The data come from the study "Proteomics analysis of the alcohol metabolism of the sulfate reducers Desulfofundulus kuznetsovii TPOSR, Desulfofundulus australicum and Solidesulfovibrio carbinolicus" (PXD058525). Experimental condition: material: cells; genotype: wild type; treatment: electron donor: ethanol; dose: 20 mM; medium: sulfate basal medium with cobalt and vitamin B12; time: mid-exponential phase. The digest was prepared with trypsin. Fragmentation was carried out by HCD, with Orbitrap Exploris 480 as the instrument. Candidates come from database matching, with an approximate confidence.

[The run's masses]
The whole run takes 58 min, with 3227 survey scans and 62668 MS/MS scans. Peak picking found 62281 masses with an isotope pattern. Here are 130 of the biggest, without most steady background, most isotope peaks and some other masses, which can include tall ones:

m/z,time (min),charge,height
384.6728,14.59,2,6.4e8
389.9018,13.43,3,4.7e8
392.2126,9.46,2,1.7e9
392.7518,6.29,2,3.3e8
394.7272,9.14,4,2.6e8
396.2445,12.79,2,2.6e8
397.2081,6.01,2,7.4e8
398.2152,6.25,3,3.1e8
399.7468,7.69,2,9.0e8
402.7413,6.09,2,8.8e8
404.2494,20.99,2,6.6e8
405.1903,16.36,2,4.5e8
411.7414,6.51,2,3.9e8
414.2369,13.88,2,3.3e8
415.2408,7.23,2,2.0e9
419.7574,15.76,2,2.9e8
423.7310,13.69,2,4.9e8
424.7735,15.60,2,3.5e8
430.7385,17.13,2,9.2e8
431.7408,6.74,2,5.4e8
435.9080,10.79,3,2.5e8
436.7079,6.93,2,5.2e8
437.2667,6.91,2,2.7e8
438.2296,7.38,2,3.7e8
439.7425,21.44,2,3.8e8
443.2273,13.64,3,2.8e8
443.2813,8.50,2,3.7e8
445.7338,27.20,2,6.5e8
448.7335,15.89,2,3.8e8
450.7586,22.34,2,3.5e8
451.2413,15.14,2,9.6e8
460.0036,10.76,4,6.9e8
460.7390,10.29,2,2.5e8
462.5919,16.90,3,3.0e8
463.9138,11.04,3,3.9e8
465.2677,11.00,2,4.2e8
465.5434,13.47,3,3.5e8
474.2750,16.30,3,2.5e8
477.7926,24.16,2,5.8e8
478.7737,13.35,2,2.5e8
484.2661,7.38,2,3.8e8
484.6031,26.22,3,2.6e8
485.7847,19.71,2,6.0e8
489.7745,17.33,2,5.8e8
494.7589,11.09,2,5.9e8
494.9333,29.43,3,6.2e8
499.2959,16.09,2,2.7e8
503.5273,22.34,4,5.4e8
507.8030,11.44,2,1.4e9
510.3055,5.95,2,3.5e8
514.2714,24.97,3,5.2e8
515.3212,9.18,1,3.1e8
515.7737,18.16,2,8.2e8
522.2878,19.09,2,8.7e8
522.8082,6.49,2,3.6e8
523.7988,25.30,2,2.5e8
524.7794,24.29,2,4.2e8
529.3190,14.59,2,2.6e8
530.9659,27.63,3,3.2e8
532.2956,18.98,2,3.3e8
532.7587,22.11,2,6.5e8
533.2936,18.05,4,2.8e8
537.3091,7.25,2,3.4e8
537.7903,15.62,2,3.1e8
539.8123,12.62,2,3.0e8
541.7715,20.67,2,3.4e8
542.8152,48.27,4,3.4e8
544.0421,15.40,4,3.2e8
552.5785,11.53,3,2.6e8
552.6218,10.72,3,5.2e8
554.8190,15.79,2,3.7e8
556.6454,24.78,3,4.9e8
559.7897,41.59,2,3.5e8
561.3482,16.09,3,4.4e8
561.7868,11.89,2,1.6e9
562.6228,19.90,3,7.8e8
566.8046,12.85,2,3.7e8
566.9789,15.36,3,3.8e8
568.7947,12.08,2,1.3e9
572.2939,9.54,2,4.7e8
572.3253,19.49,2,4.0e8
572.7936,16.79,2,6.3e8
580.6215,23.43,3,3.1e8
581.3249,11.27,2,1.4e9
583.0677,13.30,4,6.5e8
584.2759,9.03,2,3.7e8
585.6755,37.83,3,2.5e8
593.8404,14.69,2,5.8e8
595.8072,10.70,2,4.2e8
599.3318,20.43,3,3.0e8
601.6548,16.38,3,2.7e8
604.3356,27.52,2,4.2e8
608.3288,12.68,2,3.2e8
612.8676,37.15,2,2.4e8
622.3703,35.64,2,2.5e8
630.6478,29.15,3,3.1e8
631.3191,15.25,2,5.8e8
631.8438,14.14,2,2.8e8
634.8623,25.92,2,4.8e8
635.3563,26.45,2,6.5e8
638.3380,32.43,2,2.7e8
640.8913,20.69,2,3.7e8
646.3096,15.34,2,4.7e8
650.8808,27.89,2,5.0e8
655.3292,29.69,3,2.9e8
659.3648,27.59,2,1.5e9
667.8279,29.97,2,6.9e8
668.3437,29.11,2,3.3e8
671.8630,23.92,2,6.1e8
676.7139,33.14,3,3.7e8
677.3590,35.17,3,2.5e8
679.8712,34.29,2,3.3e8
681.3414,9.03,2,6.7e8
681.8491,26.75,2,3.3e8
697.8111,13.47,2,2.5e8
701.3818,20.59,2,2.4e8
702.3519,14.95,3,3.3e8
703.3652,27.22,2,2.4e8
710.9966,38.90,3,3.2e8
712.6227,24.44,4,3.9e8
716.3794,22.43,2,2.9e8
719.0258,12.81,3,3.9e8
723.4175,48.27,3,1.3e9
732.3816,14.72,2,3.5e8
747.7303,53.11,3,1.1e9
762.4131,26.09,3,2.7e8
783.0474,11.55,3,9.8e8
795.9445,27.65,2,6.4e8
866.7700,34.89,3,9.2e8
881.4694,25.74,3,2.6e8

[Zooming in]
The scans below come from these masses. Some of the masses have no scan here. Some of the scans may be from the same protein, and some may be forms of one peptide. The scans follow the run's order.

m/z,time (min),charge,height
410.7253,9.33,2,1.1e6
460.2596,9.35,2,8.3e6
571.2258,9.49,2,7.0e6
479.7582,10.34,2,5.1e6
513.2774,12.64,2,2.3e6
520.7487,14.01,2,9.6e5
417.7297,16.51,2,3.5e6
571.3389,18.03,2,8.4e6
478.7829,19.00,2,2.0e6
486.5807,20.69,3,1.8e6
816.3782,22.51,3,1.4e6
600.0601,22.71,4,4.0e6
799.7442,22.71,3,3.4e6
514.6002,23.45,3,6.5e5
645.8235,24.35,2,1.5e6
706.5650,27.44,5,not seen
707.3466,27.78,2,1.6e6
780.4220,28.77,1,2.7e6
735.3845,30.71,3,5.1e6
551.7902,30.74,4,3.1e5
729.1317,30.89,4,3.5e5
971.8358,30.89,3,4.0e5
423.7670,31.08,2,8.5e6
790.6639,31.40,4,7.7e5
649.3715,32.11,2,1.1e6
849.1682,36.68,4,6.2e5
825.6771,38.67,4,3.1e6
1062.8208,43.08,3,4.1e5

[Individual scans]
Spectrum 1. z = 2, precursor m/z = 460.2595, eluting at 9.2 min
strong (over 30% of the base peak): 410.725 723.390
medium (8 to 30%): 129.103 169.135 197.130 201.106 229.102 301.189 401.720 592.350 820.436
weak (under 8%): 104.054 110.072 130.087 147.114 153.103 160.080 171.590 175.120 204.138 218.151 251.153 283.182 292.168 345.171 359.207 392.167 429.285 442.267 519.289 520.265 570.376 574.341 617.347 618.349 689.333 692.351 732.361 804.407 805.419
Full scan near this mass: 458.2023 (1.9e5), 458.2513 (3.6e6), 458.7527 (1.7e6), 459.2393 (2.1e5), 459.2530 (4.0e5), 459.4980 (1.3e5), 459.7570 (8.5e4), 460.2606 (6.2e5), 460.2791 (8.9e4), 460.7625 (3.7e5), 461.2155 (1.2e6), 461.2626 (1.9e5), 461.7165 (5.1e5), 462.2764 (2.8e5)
Peak assignments:
104.054  imm(M)
129.103  y1-H2O
130.087  y1-NH3
147.114  y1
169.135  a2
197.130  b2
201.106  internal PM-CO
204.138  y2
229.102  internal PM
292.168  internal YK
301.189  y3
392.167  internal PMY
410.725  y7 2+
429.285  y4
520.265  internal PMYK
592.350  y5
723.390  y6
820.436  y7
Call: VPMYKPGK, 99%

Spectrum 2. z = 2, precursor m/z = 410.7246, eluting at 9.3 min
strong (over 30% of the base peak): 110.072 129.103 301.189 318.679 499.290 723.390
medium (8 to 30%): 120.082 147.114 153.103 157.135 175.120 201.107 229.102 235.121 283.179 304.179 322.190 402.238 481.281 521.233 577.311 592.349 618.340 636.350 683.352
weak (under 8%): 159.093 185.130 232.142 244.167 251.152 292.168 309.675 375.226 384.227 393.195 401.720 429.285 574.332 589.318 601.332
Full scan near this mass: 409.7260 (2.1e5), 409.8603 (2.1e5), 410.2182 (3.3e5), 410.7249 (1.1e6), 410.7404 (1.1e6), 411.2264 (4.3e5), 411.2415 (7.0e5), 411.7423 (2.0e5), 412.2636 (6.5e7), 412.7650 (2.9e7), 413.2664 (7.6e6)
Against scan 1, this peptide measures about 99.07 Da lighter. The two peak together, so the shorter may have broken off the longer in the ion source. The peaks in common include that scan's y1, y3, y4, y5 and y6.
Peak assignments:
129.103  y1-H2O
147.114  y1
201.107  a2
229.102  b2
283.179  y3-H2O
301.189  y3
401.720  precursor-H2O 2+
429.285  y4
592.349  y5
723.390  y6
Call: PMYKPGK, 99%

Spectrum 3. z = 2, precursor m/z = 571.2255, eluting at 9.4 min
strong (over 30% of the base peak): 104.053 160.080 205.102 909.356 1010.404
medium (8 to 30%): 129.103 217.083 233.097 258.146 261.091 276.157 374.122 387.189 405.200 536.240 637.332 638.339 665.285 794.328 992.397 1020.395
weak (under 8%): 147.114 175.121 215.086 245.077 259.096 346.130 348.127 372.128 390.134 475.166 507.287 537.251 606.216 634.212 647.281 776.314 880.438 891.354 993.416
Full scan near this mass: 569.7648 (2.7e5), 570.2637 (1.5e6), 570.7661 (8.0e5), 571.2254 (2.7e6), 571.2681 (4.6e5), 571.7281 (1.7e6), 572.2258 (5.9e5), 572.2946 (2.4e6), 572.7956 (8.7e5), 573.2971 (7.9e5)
Peak assignments:
104.053  imm(M)
129.103  y1-H2O
147.114  y1
205.102  a2
215.086  b2-H2O
217.083  internal TD
233.097  b2
245.077  internal DE
258.146  y2-H2O
259.096  internal EE
261.091  internal EM
276.157  y2
348.127  b3
374.122  internal DEE
387.189  y3-H2O
390.134  internal EEM
405.200  y3
475.166  internal TDEE
536.240  y4
606.216  b5
647.281  y5-H2O
665.285  y5
776.314  y6-H2O
794.328  y6
891.354  y7-H2O
909.356  y7
992.397  y8-H2O
1010.404  y8
Call: MTDEEMEEK, 99%

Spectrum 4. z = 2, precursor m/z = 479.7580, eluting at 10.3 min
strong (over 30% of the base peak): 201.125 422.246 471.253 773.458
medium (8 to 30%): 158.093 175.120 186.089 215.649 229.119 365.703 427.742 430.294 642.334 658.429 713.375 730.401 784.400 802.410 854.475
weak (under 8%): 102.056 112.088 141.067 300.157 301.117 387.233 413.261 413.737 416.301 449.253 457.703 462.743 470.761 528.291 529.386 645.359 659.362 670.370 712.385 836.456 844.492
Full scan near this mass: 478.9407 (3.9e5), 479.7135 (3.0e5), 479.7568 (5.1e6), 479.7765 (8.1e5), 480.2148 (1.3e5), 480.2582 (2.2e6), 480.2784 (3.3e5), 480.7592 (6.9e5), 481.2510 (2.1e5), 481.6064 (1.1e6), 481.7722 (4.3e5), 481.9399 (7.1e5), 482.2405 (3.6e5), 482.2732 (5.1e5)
Peak assignments:
112.088  imm(R-NH3)
158.093  y1-NH3
175.120  y1
186.089  internal AN
201.125  a2
229.119  b2
300.157  b3
301.117  internal AND
365.703  y6 2+
413.261  y3-NH3
422.246  y7 2+
430.294  y3
528.291  y4-NH3
642.334  y5-NH3
659.362  y5
712.385  y6-H2O
713.375  y6-NH3
730.401  y6
784.400  b7
Call: DLANDVRR, 98%

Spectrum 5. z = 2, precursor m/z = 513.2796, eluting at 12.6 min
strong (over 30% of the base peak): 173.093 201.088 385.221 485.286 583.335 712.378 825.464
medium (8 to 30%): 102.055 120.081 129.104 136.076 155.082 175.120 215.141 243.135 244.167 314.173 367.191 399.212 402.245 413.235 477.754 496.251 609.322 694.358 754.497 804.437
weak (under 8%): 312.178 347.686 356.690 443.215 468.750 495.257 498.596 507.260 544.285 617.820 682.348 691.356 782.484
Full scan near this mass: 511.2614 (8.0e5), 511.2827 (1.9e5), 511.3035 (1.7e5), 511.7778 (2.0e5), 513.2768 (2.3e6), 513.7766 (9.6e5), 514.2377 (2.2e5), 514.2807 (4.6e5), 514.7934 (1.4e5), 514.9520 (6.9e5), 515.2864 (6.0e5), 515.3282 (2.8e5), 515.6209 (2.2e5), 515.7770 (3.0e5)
Peak assignments:
102.055  imm(E)
173.093  a2
175.120  y1
201.088  b2
215.141  internal EL-CO
243.135  internal EL
312.178  y2
314.173  b3
347.686  y6-H2O 2+
356.690  y6 2+
399.212  y3
413.235  y7 2+
443.215  b4
468.750  y8-H2O 2+
477.754  y8 2+
583.335  y5
609.322  b6-H2O
712.378  y6
825.464  y7
Call: AELEALSHR, 90%

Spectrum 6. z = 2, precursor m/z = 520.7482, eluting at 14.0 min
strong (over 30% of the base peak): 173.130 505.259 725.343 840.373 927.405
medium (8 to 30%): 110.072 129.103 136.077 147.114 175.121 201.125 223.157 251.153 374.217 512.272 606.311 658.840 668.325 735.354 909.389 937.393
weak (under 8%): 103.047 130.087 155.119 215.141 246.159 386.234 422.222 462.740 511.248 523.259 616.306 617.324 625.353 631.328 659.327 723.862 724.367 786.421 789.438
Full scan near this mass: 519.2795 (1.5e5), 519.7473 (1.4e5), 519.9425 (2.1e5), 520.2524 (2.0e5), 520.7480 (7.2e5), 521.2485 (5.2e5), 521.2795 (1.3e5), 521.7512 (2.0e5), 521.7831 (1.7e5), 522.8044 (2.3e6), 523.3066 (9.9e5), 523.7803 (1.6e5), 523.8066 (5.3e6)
Peak assignments:
136.077  imm(Y)
173.130  a2
175.121  y1
201.125  b2
246.159  y2
374.217  y3
505.259  y4
668.325  y5
725.343  y6
840.373  y7
909.389  y8-H2O
927.405  y8
Call: LSDGYMQAR, 99%

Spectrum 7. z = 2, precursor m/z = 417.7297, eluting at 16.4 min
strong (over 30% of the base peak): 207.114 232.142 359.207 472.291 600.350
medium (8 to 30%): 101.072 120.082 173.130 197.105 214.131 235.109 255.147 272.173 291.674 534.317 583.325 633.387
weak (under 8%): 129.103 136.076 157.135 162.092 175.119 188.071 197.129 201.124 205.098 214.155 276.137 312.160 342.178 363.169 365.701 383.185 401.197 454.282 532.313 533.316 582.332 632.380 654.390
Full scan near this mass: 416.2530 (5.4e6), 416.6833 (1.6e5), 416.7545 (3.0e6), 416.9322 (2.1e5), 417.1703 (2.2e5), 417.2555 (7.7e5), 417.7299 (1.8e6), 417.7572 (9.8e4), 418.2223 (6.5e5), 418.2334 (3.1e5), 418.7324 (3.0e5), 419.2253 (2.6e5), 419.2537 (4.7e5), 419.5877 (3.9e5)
Peak assignments:
101.072  imm(Q)
120.082  imm(F)
173.130  internal IS-CO
175.119  y1
201.124  internal IS
207.114  a2
235.109  b2
255.147  y2-NH3
272.173  y2
276.137  internal FQ
291.674  y5-H2O 2+
342.178  y3-NH3
359.207  y3
363.169  b3
365.701  y6-NH3 2+
454.282  y4-H2O
472.291  y4
583.325  y5-NH3
600.350  y5
Call: SFQISPR, 99%

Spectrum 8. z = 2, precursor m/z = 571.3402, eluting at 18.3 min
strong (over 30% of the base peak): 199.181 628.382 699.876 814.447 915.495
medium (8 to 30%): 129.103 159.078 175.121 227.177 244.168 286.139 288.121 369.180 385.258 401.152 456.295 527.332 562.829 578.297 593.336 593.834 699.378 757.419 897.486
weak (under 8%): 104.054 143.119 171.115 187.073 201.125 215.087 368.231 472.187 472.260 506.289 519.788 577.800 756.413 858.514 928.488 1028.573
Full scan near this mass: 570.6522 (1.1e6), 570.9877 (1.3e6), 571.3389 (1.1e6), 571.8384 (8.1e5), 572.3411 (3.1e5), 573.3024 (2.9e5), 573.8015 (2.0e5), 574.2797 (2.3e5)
Peak assignments:
159.078  internal TG
175.121  y1
187.073  internal GE
199.181  a2
227.177  b2
288.121  internal TGE
368.231  y3-NH3
385.258  y3
456.295  y4
527.332  y5
628.382  y6
757.419  b8
814.447  y8
897.486  y9-H2O
915.495  y9
1028.573  y10
Call: LLTGETAAPIR, 90%

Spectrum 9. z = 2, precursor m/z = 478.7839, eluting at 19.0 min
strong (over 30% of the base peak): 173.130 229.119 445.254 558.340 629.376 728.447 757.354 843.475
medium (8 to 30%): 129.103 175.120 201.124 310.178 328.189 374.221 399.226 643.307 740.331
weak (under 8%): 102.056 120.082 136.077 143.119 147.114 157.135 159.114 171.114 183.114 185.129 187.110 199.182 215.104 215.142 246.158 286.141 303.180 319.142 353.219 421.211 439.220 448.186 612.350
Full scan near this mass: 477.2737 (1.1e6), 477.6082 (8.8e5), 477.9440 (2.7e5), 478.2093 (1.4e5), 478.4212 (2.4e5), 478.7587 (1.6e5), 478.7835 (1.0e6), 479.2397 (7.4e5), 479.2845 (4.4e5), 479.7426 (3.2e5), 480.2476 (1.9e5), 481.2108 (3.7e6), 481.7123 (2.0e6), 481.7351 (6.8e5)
Peak assignments:
143.119  internal VA-CO
157.135  internal AL-CO
171.114  internal VA
175.120  y1
185.129  internal AL
187.110  internal DV-CO
201.124  a2
215.104  internal DV
229.119  b2
246.158  y2
286.141  internal DVA
310.178  b3-H2O
328.189  b3
374.221  y3
399.226  b4
445.254  y4
558.340  y5
612.350  y6-NH3
629.376  y6
728.447  y7
843.475  y8
Call: LDVALAQAR, 99%

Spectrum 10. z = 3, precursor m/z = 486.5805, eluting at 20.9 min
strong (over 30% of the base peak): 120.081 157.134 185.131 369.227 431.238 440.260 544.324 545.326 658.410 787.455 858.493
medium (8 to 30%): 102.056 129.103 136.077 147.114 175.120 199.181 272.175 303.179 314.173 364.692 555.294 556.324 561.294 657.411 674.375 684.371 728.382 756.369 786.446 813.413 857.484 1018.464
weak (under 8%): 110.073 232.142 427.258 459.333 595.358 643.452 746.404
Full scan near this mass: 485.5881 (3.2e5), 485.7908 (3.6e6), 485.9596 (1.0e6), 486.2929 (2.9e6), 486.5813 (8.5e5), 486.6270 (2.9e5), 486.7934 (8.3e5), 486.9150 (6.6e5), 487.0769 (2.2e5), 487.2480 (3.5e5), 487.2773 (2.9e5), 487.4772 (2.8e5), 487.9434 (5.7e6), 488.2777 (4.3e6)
Peak assignments:
110.073  imm(H)
120.081  imm(F)
136.077  imm(Y)
175.120  y1
199.181  a2
272.175  y2
369.227  y3
440.260  y4
555.294  y5
756.369  b7
1018.464  b9
Call: ILDHGGYFDAPPR, 99%
Apparently also in the isolation window: LAELLQAGR (2+), giving b2 185.131, y2 232.142, y3 303.179, b3 314.173, b4 427.258, y4 431.238, y5 544.324, y6 657.411, y7 786.446, y8 857.484

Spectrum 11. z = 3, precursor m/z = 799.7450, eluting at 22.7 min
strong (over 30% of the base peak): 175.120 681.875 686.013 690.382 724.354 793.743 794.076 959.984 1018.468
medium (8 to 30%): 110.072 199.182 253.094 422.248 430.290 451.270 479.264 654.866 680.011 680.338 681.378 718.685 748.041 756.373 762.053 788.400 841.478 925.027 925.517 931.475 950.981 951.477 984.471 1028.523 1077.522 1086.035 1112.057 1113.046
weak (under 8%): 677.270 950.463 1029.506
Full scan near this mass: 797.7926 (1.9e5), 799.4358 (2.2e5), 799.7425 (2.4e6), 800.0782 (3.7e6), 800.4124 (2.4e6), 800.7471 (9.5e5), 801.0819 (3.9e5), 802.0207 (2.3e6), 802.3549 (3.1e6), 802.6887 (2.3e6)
Compared with scan 10, the neutral mass is about 939.49 Da heavier. Shared peaks include scan 10's b7, b9 and y1.
Peak assignments:
110.072  imm(H)
175.120  y1
199.182  a2
253.094  internal DH
422.248  y7 2+
430.290  y3
451.270  a4
479.264  b4
654.866  y11 2+
681.378  y12-H2O 2+
681.875  y12-NH3 2+
686.013  y18 3+
690.382  y12 2+
724.354  y19 3+
756.373  b7
762.053  y20 3+
793.743  precursor-H2O 3+
794.076  precursor-NH3 3+
931.475  y16 2+
950.981  y17-H2O 2+
951.477  y17-NH3 2+
959.984  y17 2+
984.471  b18 2+
1018.468  b9
1028.523  y18 2+
1077.522  y19-NH3 2+
1086.035  y19 2+
1112.057  b20 2+
Call: ILDHGGYFDAPPRDLANDVRR, 99%

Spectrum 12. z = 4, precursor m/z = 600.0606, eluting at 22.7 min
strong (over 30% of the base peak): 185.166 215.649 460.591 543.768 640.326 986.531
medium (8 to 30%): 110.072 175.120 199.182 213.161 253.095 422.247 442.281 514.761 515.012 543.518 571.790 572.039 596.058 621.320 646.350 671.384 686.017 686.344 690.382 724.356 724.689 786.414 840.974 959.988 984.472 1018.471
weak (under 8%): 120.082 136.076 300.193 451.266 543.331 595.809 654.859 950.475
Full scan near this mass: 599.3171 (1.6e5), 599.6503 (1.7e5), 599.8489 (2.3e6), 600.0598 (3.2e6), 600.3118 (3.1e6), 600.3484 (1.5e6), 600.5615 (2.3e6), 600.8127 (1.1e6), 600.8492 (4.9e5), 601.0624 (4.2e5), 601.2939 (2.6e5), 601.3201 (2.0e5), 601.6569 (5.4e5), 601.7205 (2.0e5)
The same neutral mass as scan 11, at another charge and at about the same time. The peaks in common include that scan's b18 2+, y1, y7 2+, y11 2+, y12 2+, y17 2+, y18 3+ and y19 3+.
Peak assignments:
110.072  imm(H)
120.082  imm(F)
136.076  imm(Y)
175.120  y1
199.182  a2
215.649  y3 2+
253.095  internal DH
422.247  y7 2+
460.591  y12 3+
514.761  y18 4+
515.012  y18 4+ M+1
543.518  y19 4+
543.768  y19 4+ M+1
571.790  y20 4+
572.039  y20 4+ M+1
595.809  precursor-NH3 4+
596.058  precursor-NH3 4+ M+1
621.320  y16 3+
640.326  y17 3+
646.350  y11-NH3 2+
654.859  y11 2+
686.017  y18 3+
690.382  y12 2+
724.356  y19 3+
724.689  y19 3+ M+1
959.988  y17 2+
984.472  b18 2+
1018.471  b9
Call: ILDHGGYFDAPPRDLANDVRR, 90%
Apparently also in the isolation window: IVSIDQTPIGR (2+), giving b2 213.161, b3 300.193, y4 442.281, y5 543.331, y6 671.384, y7 786.414, y9 986.531

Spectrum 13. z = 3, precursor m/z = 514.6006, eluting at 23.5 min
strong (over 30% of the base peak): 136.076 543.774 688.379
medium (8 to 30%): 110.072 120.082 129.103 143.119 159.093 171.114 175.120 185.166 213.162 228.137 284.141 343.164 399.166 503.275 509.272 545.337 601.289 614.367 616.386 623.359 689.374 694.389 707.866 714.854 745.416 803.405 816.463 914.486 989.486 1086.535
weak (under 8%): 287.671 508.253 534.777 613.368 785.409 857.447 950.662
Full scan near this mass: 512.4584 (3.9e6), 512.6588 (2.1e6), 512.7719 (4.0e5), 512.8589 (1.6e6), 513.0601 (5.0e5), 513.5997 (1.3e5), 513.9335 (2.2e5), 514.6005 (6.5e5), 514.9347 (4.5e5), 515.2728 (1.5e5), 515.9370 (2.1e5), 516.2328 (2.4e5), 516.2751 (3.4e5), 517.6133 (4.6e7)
Peak assignments:
129.103  y1-H2O
143.119  a2
159.093  imm(W)
171.114  b2
228.137  b3
284.141  internal PW
287.671  y5 2+
343.164  internal GGLD
399.166  internal DPW
543.774  y10 2+
601.289  y11 2+
688.379  y7
714.854  y14 2+
803.405  y8
989.486  y9
1086.535  y10
Call: LGGLDPWDGGAAERK, 99%

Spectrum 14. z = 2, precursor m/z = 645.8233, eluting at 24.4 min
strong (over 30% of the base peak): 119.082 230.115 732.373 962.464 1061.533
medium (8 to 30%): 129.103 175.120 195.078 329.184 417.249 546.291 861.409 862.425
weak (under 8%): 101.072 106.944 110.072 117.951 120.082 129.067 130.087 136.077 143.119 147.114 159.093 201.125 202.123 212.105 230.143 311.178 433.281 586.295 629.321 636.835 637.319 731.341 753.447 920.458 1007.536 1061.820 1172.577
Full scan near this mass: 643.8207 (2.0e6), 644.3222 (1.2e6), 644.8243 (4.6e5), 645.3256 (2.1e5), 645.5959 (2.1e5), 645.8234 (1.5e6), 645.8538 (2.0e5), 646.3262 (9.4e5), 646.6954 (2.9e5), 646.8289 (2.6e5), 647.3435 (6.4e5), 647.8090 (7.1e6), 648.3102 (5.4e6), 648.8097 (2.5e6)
Peak assignments:
101.072  imm(Q)
159.093  imm(W)
175.120  y1
201.125  internal VT
202.123  a2
212.105  b2-H2O
230.115  b2
329.184  b3
417.249  y3
546.291  y4
586.295  y9-H2O 2+
732.373  y5
861.409  y6
962.464  y7
1061.533  y8
Call: TQVTEWEIER, 99%

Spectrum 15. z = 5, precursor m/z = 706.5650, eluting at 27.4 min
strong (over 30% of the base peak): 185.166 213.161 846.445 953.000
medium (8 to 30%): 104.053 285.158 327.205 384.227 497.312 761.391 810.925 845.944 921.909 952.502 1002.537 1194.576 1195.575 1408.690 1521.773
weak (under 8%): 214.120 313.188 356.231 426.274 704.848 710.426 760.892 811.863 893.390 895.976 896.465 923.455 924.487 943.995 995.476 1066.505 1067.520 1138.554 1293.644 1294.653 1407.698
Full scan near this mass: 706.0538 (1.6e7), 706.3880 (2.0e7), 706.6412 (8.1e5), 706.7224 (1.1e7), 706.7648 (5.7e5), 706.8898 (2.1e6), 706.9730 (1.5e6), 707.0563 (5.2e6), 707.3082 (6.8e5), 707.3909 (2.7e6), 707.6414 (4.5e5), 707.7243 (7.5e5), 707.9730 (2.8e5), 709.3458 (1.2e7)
Peak assignments: no assignments
Call: not identified
A peptide near this m/z would explain some peaks: IVGGVAVINVGAATETEMKEK (3+), giving b2 213.161, b4 327.205, b5 426.274, b6 497.312, y8 995.476, y9 1066.505, y12 1293.644

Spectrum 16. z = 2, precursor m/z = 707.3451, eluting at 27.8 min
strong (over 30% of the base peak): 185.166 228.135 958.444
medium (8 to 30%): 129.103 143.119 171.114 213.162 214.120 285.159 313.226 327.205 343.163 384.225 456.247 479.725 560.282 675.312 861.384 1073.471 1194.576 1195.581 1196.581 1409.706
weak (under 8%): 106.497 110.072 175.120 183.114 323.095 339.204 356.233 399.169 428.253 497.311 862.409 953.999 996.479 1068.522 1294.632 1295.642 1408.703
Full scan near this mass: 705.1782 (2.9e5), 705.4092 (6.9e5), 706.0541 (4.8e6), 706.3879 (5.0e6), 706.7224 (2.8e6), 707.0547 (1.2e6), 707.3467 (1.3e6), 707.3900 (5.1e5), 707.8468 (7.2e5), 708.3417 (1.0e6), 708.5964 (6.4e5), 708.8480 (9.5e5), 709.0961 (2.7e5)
Compared with scan 13, this peptide measures about 128.10 Da lighter. Shared peaks include scan 13's b2 and b3. Shifted by that mass, divided by the ion's charge: that scan's y7 to 560.282 (y6 here), y8 to 675.312 (y7 here), y9 to 861.384 (y8 here), y10 to 958.444 (y9 here), y10 2+ to 479.725 (y9 2+ here).
Peak assignments:
143.119  a2
171.114  b2
175.120  y1
228.135  b3
343.163  internal GGLD
399.169  internal DPW
428.253  a5
456.247  b5
479.725  y9 2+
560.282  y6
675.312  y7
861.384  y8
958.444  y9
1073.471  y10
Call: LGGLDPWDGGAAER, 99%

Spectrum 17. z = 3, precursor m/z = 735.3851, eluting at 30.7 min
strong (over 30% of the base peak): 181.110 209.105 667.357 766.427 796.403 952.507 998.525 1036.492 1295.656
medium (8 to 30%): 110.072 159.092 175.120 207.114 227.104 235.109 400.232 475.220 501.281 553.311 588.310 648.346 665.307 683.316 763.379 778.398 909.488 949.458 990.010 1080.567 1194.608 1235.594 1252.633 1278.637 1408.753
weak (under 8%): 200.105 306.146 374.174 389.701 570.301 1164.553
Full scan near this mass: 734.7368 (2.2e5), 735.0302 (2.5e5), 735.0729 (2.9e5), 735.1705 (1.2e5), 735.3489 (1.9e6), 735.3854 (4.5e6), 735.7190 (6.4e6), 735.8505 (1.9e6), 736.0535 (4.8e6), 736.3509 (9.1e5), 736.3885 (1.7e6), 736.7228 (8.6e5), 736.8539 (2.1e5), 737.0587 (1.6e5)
Peak assignments:
110.072  imm(H)
159.092  imm(W)
175.120  y1
181.110  a2
209.105  b2
227.104  internal PE
374.174  internal PEF
389.701  b7-H2O 2+
475.220  internal PEFT
553.311  y4
588.310  internal PEFTL
665.307  b6-H2O
667.357  y5
683.316  b6
766.427  y6
778.398  b7-H2O
796.403  b7
909.488  b8
952.507  y7
990.010  y16-NH3 2+
998.525  y16 2+
1080.567  y8
1194.608  y9
1252.633  b11
1278.637  y10-NH3
1295.656  y10
1408.753  y11
Call: HAPEFTLITNQWVNSYKR, 99%
Apparently also in the isolation window: SFAQSWDFTPGAR (2+), giving b2 235.109, b3 306.146, y4 400.232, y5 501.281, y6 648.346, y7 763.379, y8 949.458, y9 1036.492, y10 1164.553, y11 1235.594

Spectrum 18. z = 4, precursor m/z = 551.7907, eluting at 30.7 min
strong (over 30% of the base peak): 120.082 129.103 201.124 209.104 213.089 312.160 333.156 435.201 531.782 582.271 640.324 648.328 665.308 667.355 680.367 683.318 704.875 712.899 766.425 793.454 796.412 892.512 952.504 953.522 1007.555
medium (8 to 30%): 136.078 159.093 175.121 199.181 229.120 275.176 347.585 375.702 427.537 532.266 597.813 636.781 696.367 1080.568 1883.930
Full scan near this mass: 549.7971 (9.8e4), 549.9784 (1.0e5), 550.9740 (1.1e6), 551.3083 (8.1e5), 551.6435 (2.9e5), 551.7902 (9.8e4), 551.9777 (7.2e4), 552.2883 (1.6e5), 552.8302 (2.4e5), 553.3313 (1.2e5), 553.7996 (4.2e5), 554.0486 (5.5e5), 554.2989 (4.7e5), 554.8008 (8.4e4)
Same neutral mass as scan 17, in a different charge state and at about the same time. Shared peaks include that scan's b2, b6, b7, y1, y5, y6, y7 and y8.
Peak assignments:
120.082  imm(F)
136.078  imm(Y)
159.093  imm(W)
175.121  y1
209.104  b2
333.156  b6-H2O 2+
435.201  b4
531.782  y8-H2O 2+
532.266  y8-NH3 2+
582.271  b5
597.813  y9 2+
648.328  y10 2+
665.308  b6-H2O
667.355  y5
683.318  b6
696.367  y11-NH3 2+
704.875  y11 2+
766.425  y6
796.412  b7
952.504  y7
1080.568  y8
1883.930  b16-H2O
Call: HAPEFTLITNQWVNSYKR, 99%

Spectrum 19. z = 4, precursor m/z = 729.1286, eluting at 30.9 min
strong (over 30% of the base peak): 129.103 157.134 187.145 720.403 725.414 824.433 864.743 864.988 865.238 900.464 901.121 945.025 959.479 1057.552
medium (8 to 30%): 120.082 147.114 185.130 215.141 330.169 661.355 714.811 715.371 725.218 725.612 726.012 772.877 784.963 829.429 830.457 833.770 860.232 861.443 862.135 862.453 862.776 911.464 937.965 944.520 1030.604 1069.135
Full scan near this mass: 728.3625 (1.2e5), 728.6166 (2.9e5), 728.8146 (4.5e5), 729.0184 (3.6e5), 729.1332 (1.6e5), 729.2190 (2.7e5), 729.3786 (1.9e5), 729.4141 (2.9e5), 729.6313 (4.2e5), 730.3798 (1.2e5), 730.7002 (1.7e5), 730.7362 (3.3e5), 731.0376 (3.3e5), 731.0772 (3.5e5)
Peak assignments:
120.082  imm(F)
187.145  a2
215.141  b2
330.169  b3
715.371  y12 2+
772.877  y13 2+
824.433  y22 3+
829.429  y14 2+
900.464  y24 3+
959.479  y16 2+
1057.552  y18 2+
Call: TLDIGGDKPVPYLDTPREDNPFLGQR, 90%

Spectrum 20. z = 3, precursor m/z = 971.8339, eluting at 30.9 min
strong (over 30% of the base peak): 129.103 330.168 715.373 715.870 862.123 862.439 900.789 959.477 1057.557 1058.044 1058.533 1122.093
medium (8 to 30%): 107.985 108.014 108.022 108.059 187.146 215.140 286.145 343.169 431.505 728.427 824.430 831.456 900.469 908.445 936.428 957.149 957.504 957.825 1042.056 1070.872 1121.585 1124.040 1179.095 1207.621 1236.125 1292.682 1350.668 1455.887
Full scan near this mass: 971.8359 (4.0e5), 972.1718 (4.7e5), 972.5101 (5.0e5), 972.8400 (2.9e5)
The same neutral mass as scan 19, at another charge and at about the same time. The peaks in common include scan 19's b2, b3, y12 2+, y16 2+ and y18 2+.
Peak assignments:
187.146  a2
215.140  b2
330.168  b3
343.169  y3-NH3
715.373  y12 2+
715.870  y12 2+ M+1
831.456  y7
959.477  y16 2+
1057.557  y18 2+
1121.585  y19 2+
1122.093  y19 2+ M+1
1179.095  y20 2+
1207.621  y21 2+
1236.125  y22 2+
1292.682  y23 2+
Call: TLDIGGDKPVPYLDTPREDNPFLGQR, 90%

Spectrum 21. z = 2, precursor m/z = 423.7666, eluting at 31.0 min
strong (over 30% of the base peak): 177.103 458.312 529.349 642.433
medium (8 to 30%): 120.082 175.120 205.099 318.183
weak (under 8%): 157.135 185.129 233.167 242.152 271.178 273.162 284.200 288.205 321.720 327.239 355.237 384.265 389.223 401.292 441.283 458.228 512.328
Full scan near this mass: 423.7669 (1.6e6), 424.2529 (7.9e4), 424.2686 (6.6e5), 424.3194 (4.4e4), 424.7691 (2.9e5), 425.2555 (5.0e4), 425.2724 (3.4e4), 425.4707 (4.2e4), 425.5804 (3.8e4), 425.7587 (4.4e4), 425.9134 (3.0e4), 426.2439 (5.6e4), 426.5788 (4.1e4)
Peak assignments:
120.082  imm(F)
157.135  internal IA-CO
175.120  y1
177.103  a2
185.129  internal IA
205.099  b2
242.152  internal IAG
271.178  y2-NH3
284.200  internal GLL
288.205  y2
318.183  b3
321.720  y6 2+
355.237  internal IAGL
384.265  y3-NH3
389.223  b4
401.292  y3
441.283  y4-NH3
458.312  y4
512.328  y5-NH3
529.349  y5
642.433  y6
Call: GFIAGLLR, 99%

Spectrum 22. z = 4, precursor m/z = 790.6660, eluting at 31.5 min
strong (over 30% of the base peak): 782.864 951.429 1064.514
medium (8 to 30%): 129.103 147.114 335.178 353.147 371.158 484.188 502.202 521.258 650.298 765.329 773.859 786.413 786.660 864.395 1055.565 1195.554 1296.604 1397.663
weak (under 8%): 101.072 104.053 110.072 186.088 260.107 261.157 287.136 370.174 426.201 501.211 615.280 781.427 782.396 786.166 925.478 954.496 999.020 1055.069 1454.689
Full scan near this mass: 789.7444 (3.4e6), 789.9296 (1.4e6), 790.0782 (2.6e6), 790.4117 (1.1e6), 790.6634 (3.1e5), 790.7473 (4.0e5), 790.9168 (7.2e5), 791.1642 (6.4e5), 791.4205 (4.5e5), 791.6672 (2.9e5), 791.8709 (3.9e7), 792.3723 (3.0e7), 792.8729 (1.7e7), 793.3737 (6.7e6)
Peak assignments:
104.053  imm(M)
110.072  imm(H)
129.103  y1-H2O
147.114  y1
261.157  y2
786.166  precursor-H2O 4+
786.413  precursor-NH3 4+
786.660  precursor-NH3 4+ M+1
Call: EAVDNLEKSELMREVLGDHLHAALVENK, 40%

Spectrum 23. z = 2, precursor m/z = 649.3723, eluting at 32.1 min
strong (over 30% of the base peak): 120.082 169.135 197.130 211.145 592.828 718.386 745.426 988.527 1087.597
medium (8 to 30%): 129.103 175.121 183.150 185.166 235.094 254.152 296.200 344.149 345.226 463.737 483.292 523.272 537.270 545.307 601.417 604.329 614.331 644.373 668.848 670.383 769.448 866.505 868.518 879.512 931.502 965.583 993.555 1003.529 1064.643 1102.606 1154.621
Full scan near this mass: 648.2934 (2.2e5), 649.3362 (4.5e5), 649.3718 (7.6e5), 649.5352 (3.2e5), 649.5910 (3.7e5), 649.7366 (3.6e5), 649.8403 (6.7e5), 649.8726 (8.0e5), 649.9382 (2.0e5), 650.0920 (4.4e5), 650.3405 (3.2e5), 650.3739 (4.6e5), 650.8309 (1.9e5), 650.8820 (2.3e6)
Peak assignments:
169.135  internal PV-CO
175.121  y1
183.150  a2
197.130  internal PV
211.145  b2
254.152  internal PVG
345.226  y3
545.307  y5
592.828  y11 2+
644.373  y6
745.426  y7
931.502  y8
988.527  y9
1087.597  y10
Call: LPVGWTVAEGLR, 99%

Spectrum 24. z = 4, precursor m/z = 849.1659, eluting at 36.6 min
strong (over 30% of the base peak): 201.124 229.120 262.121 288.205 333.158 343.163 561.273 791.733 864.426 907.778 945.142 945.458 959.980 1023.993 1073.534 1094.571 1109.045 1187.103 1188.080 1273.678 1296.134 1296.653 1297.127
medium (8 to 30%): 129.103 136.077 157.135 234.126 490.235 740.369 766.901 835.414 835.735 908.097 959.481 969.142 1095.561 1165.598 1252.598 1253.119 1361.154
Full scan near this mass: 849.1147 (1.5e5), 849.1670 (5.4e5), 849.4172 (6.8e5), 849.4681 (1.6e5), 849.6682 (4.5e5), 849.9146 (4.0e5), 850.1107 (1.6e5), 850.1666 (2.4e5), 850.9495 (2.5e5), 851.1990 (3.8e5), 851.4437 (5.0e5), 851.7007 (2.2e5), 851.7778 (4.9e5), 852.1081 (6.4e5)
Peak assignments:
136.077  imm(Y)
201.124  a2
229.120  b2
234.126  internal NF-CO
262.121  internal NF
288.205  y2
333.158  internal NFA
343.163  b3
490.235  b4
561.273  b5
791.733  y21 3+
835.414  y22 3+
864.426  y23 3+
945.142  y25 3+
959.481  y16 2+
959.980  y16 2+ M+1
1023.993  y17 2+
1073.534  y18 2+
1094.571  y9
1109.045  y19 2+
1165.598  y10
1187.103  y21 2+
1252.598  y22 2+
1296.134  y23 2+
Call: DINFALESMGVAVEYSHHEVAPSQHEIDLR, 90%

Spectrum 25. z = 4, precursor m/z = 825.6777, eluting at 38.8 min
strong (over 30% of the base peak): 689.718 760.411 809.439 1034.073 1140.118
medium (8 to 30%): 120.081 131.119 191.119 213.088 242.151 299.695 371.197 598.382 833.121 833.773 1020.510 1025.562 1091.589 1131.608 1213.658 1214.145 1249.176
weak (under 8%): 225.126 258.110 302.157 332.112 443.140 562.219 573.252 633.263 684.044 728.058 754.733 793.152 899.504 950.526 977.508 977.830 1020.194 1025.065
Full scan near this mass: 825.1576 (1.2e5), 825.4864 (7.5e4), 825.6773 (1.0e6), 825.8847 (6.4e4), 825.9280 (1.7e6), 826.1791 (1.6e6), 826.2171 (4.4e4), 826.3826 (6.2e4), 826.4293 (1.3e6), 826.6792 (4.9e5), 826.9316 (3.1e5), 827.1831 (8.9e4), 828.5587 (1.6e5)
Peak assignments:
120.081  imm(F)
213.088  internal PD
225.126  b2-NH3
242.151  b2
258.110  internal QE
299.695  y5 2+
302.157  internal MVA
332.112  internal ESD
371.197  b3
573.252  b5
598.382  y5
689.718  y18 3+
728.058  y19 3+
760.411  y20 3+
809.439  y21 3+
833.121  y22 3+
899.504  y15 2+
1020.194  y27 3+
1025.065  y18-H2O 2+
1025.562  y18-NH3 2+
1034.073  y18 2+
1091.589  y19 2+
1131.608  y20-NH3 2+
1140.118  y20 2+
1213.658  y21 2+
1249.176  y22 2+
Call: IQESDMVAFPDPATFQLVAWRPSDRPVAR, 90%

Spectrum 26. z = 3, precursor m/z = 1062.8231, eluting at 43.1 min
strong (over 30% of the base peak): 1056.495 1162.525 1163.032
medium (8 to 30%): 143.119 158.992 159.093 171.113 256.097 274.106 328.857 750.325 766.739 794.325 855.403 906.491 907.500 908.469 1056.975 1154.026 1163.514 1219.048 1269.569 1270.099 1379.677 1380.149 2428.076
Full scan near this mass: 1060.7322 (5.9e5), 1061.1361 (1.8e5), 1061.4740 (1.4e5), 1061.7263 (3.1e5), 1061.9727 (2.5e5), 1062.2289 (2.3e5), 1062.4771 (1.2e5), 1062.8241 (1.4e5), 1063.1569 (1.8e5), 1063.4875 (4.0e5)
Peak assignments:
143.119  a2
171.113  b2
750.325  b7
794.325  y6
1056.495  y17 2+
1154.026  y19-NH3 2+
1162.525  y19 2+
1163.032  y19 2+ M+1
1219.048  y20 2+
1269.569  y21 2+
Call: GIEEGYTLPDPIEENIFKMTDEEMEEK, 60%

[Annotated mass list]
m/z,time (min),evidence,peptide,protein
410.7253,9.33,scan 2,PMYKPGK,Glutamine synthetase (A0A4P6HRP6)
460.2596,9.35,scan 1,VPMYKPGK,Glutamine synthetase (A0A4P6HRP6)
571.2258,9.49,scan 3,MTDEEMEEK,Glutamine synthetase (A0A4P6HRP6)
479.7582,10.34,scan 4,DLANDVRR,Glutamine synthetase (A0A4P6HRP6)
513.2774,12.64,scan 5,AELEALSHR,ptsP
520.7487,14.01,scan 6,LSDGYMQAR,ptsP
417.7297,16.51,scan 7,SFQISPR,Glutamine synthetase (A0A4P6HRP6)
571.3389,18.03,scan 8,LLTGETAAPIR,ptsP
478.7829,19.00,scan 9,LDVALAQAR,ptsP
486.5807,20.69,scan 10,ILDHGGYFDAPPR,Glutamine synthetase (A0A4P6HRP6)
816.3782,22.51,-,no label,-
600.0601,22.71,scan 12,ILDHGGYFDAPPRDLANDVRR,Glutamine synthetase (A0A4P6HRP6)
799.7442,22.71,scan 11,ILDHGGYFDAPPRDLANDVRR,Glutamine synthetase (A0A4P6HRP6)
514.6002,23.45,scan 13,LGGLDPWDGGAAERK,ABC transporter ATP-binding protein (A0A4P6HSY4)
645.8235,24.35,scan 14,TQVTEWEIER,Glutamine synthetase (A0A4P6HRP6)
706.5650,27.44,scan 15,no label,-
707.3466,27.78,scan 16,LGGLDPWDGGAAER,ABC transporter ATP-binding protein (A0A4P6HSY4)
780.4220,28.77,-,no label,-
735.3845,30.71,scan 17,HAPEFTLITNQWVNSYKR,Glutamine synthetase (A0A4P6HRP6)
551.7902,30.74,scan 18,HAPEFTLITNQWVNSYKR,Glutamine synthetase (A0A4P6HRP6)
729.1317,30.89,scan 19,TLDIGGDKPVPYLDTPREDNPFLGQR,ptsP
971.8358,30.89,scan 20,TLDIGGDKPVPYLDTPREDNPFLGQR,ptsP
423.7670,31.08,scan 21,GFIAGLLR,Glutamine synthetase (A0A4P6HRP6)
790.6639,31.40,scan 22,EAVDNLEKSELMREVLGDHLHAALVENK (only a guess),"Glutamine synthetase (A0A4P6HRP6), if the peptide is right"
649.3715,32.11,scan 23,LPVGWTVAEGLR,ABC transporter ATP-binding protein (A0A4P6HSY4)
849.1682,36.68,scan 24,DINFALESMGVAVEYSHHEVAPSQHEIDLR,Glutamine synthetase (A0A4P6HRP6)
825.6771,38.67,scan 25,IQESDMVAFPDPATFQLVAWRPSDRPVAR,Glutamine synthetase (A0A4P6HRP6)
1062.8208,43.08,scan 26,GIEEGYTLPDPIEENIFKMTDEEMEEK (uncertain),"Glutamine synthetase (A0A4P6HRP6), if the peptide is right"

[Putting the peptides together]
- Scans 1, 2, 3, 4, 7, 10, 11, 12, 14, 17, 18, 21, 24 and 25: 12 peptides of Glutamine synthetase (C3Y92_17390, A0A4P6HRP6, Solidesulfovibrio carbinolicus). These scans cover residues 37-43, 66-94, 148-198, 271-296, 320-327, 376-384 and 431-440 of its 445 residues. Scans 22 and 26 may belong here too.
- Scans 5, 6, 8, 9, 19 and 20: 5 peptides of Phosphoenolpyruvate--protein phosphotransferase (ptsP, A0A4V0YR48, Solidesulfovibrio carbinolicus). These scans cover residues 309-326, 384-392, 406-416 and 598-623 of its 832 residues.
- Scans 13, 16 and 23: 3 peptides of ABC transporter ATP-binding protein (C3Y92_19310, A0A4P6HSY4, Solidesulfovibrio carbinolicus). These scans cover residues 78-92 and 113-124 of its 324 residues.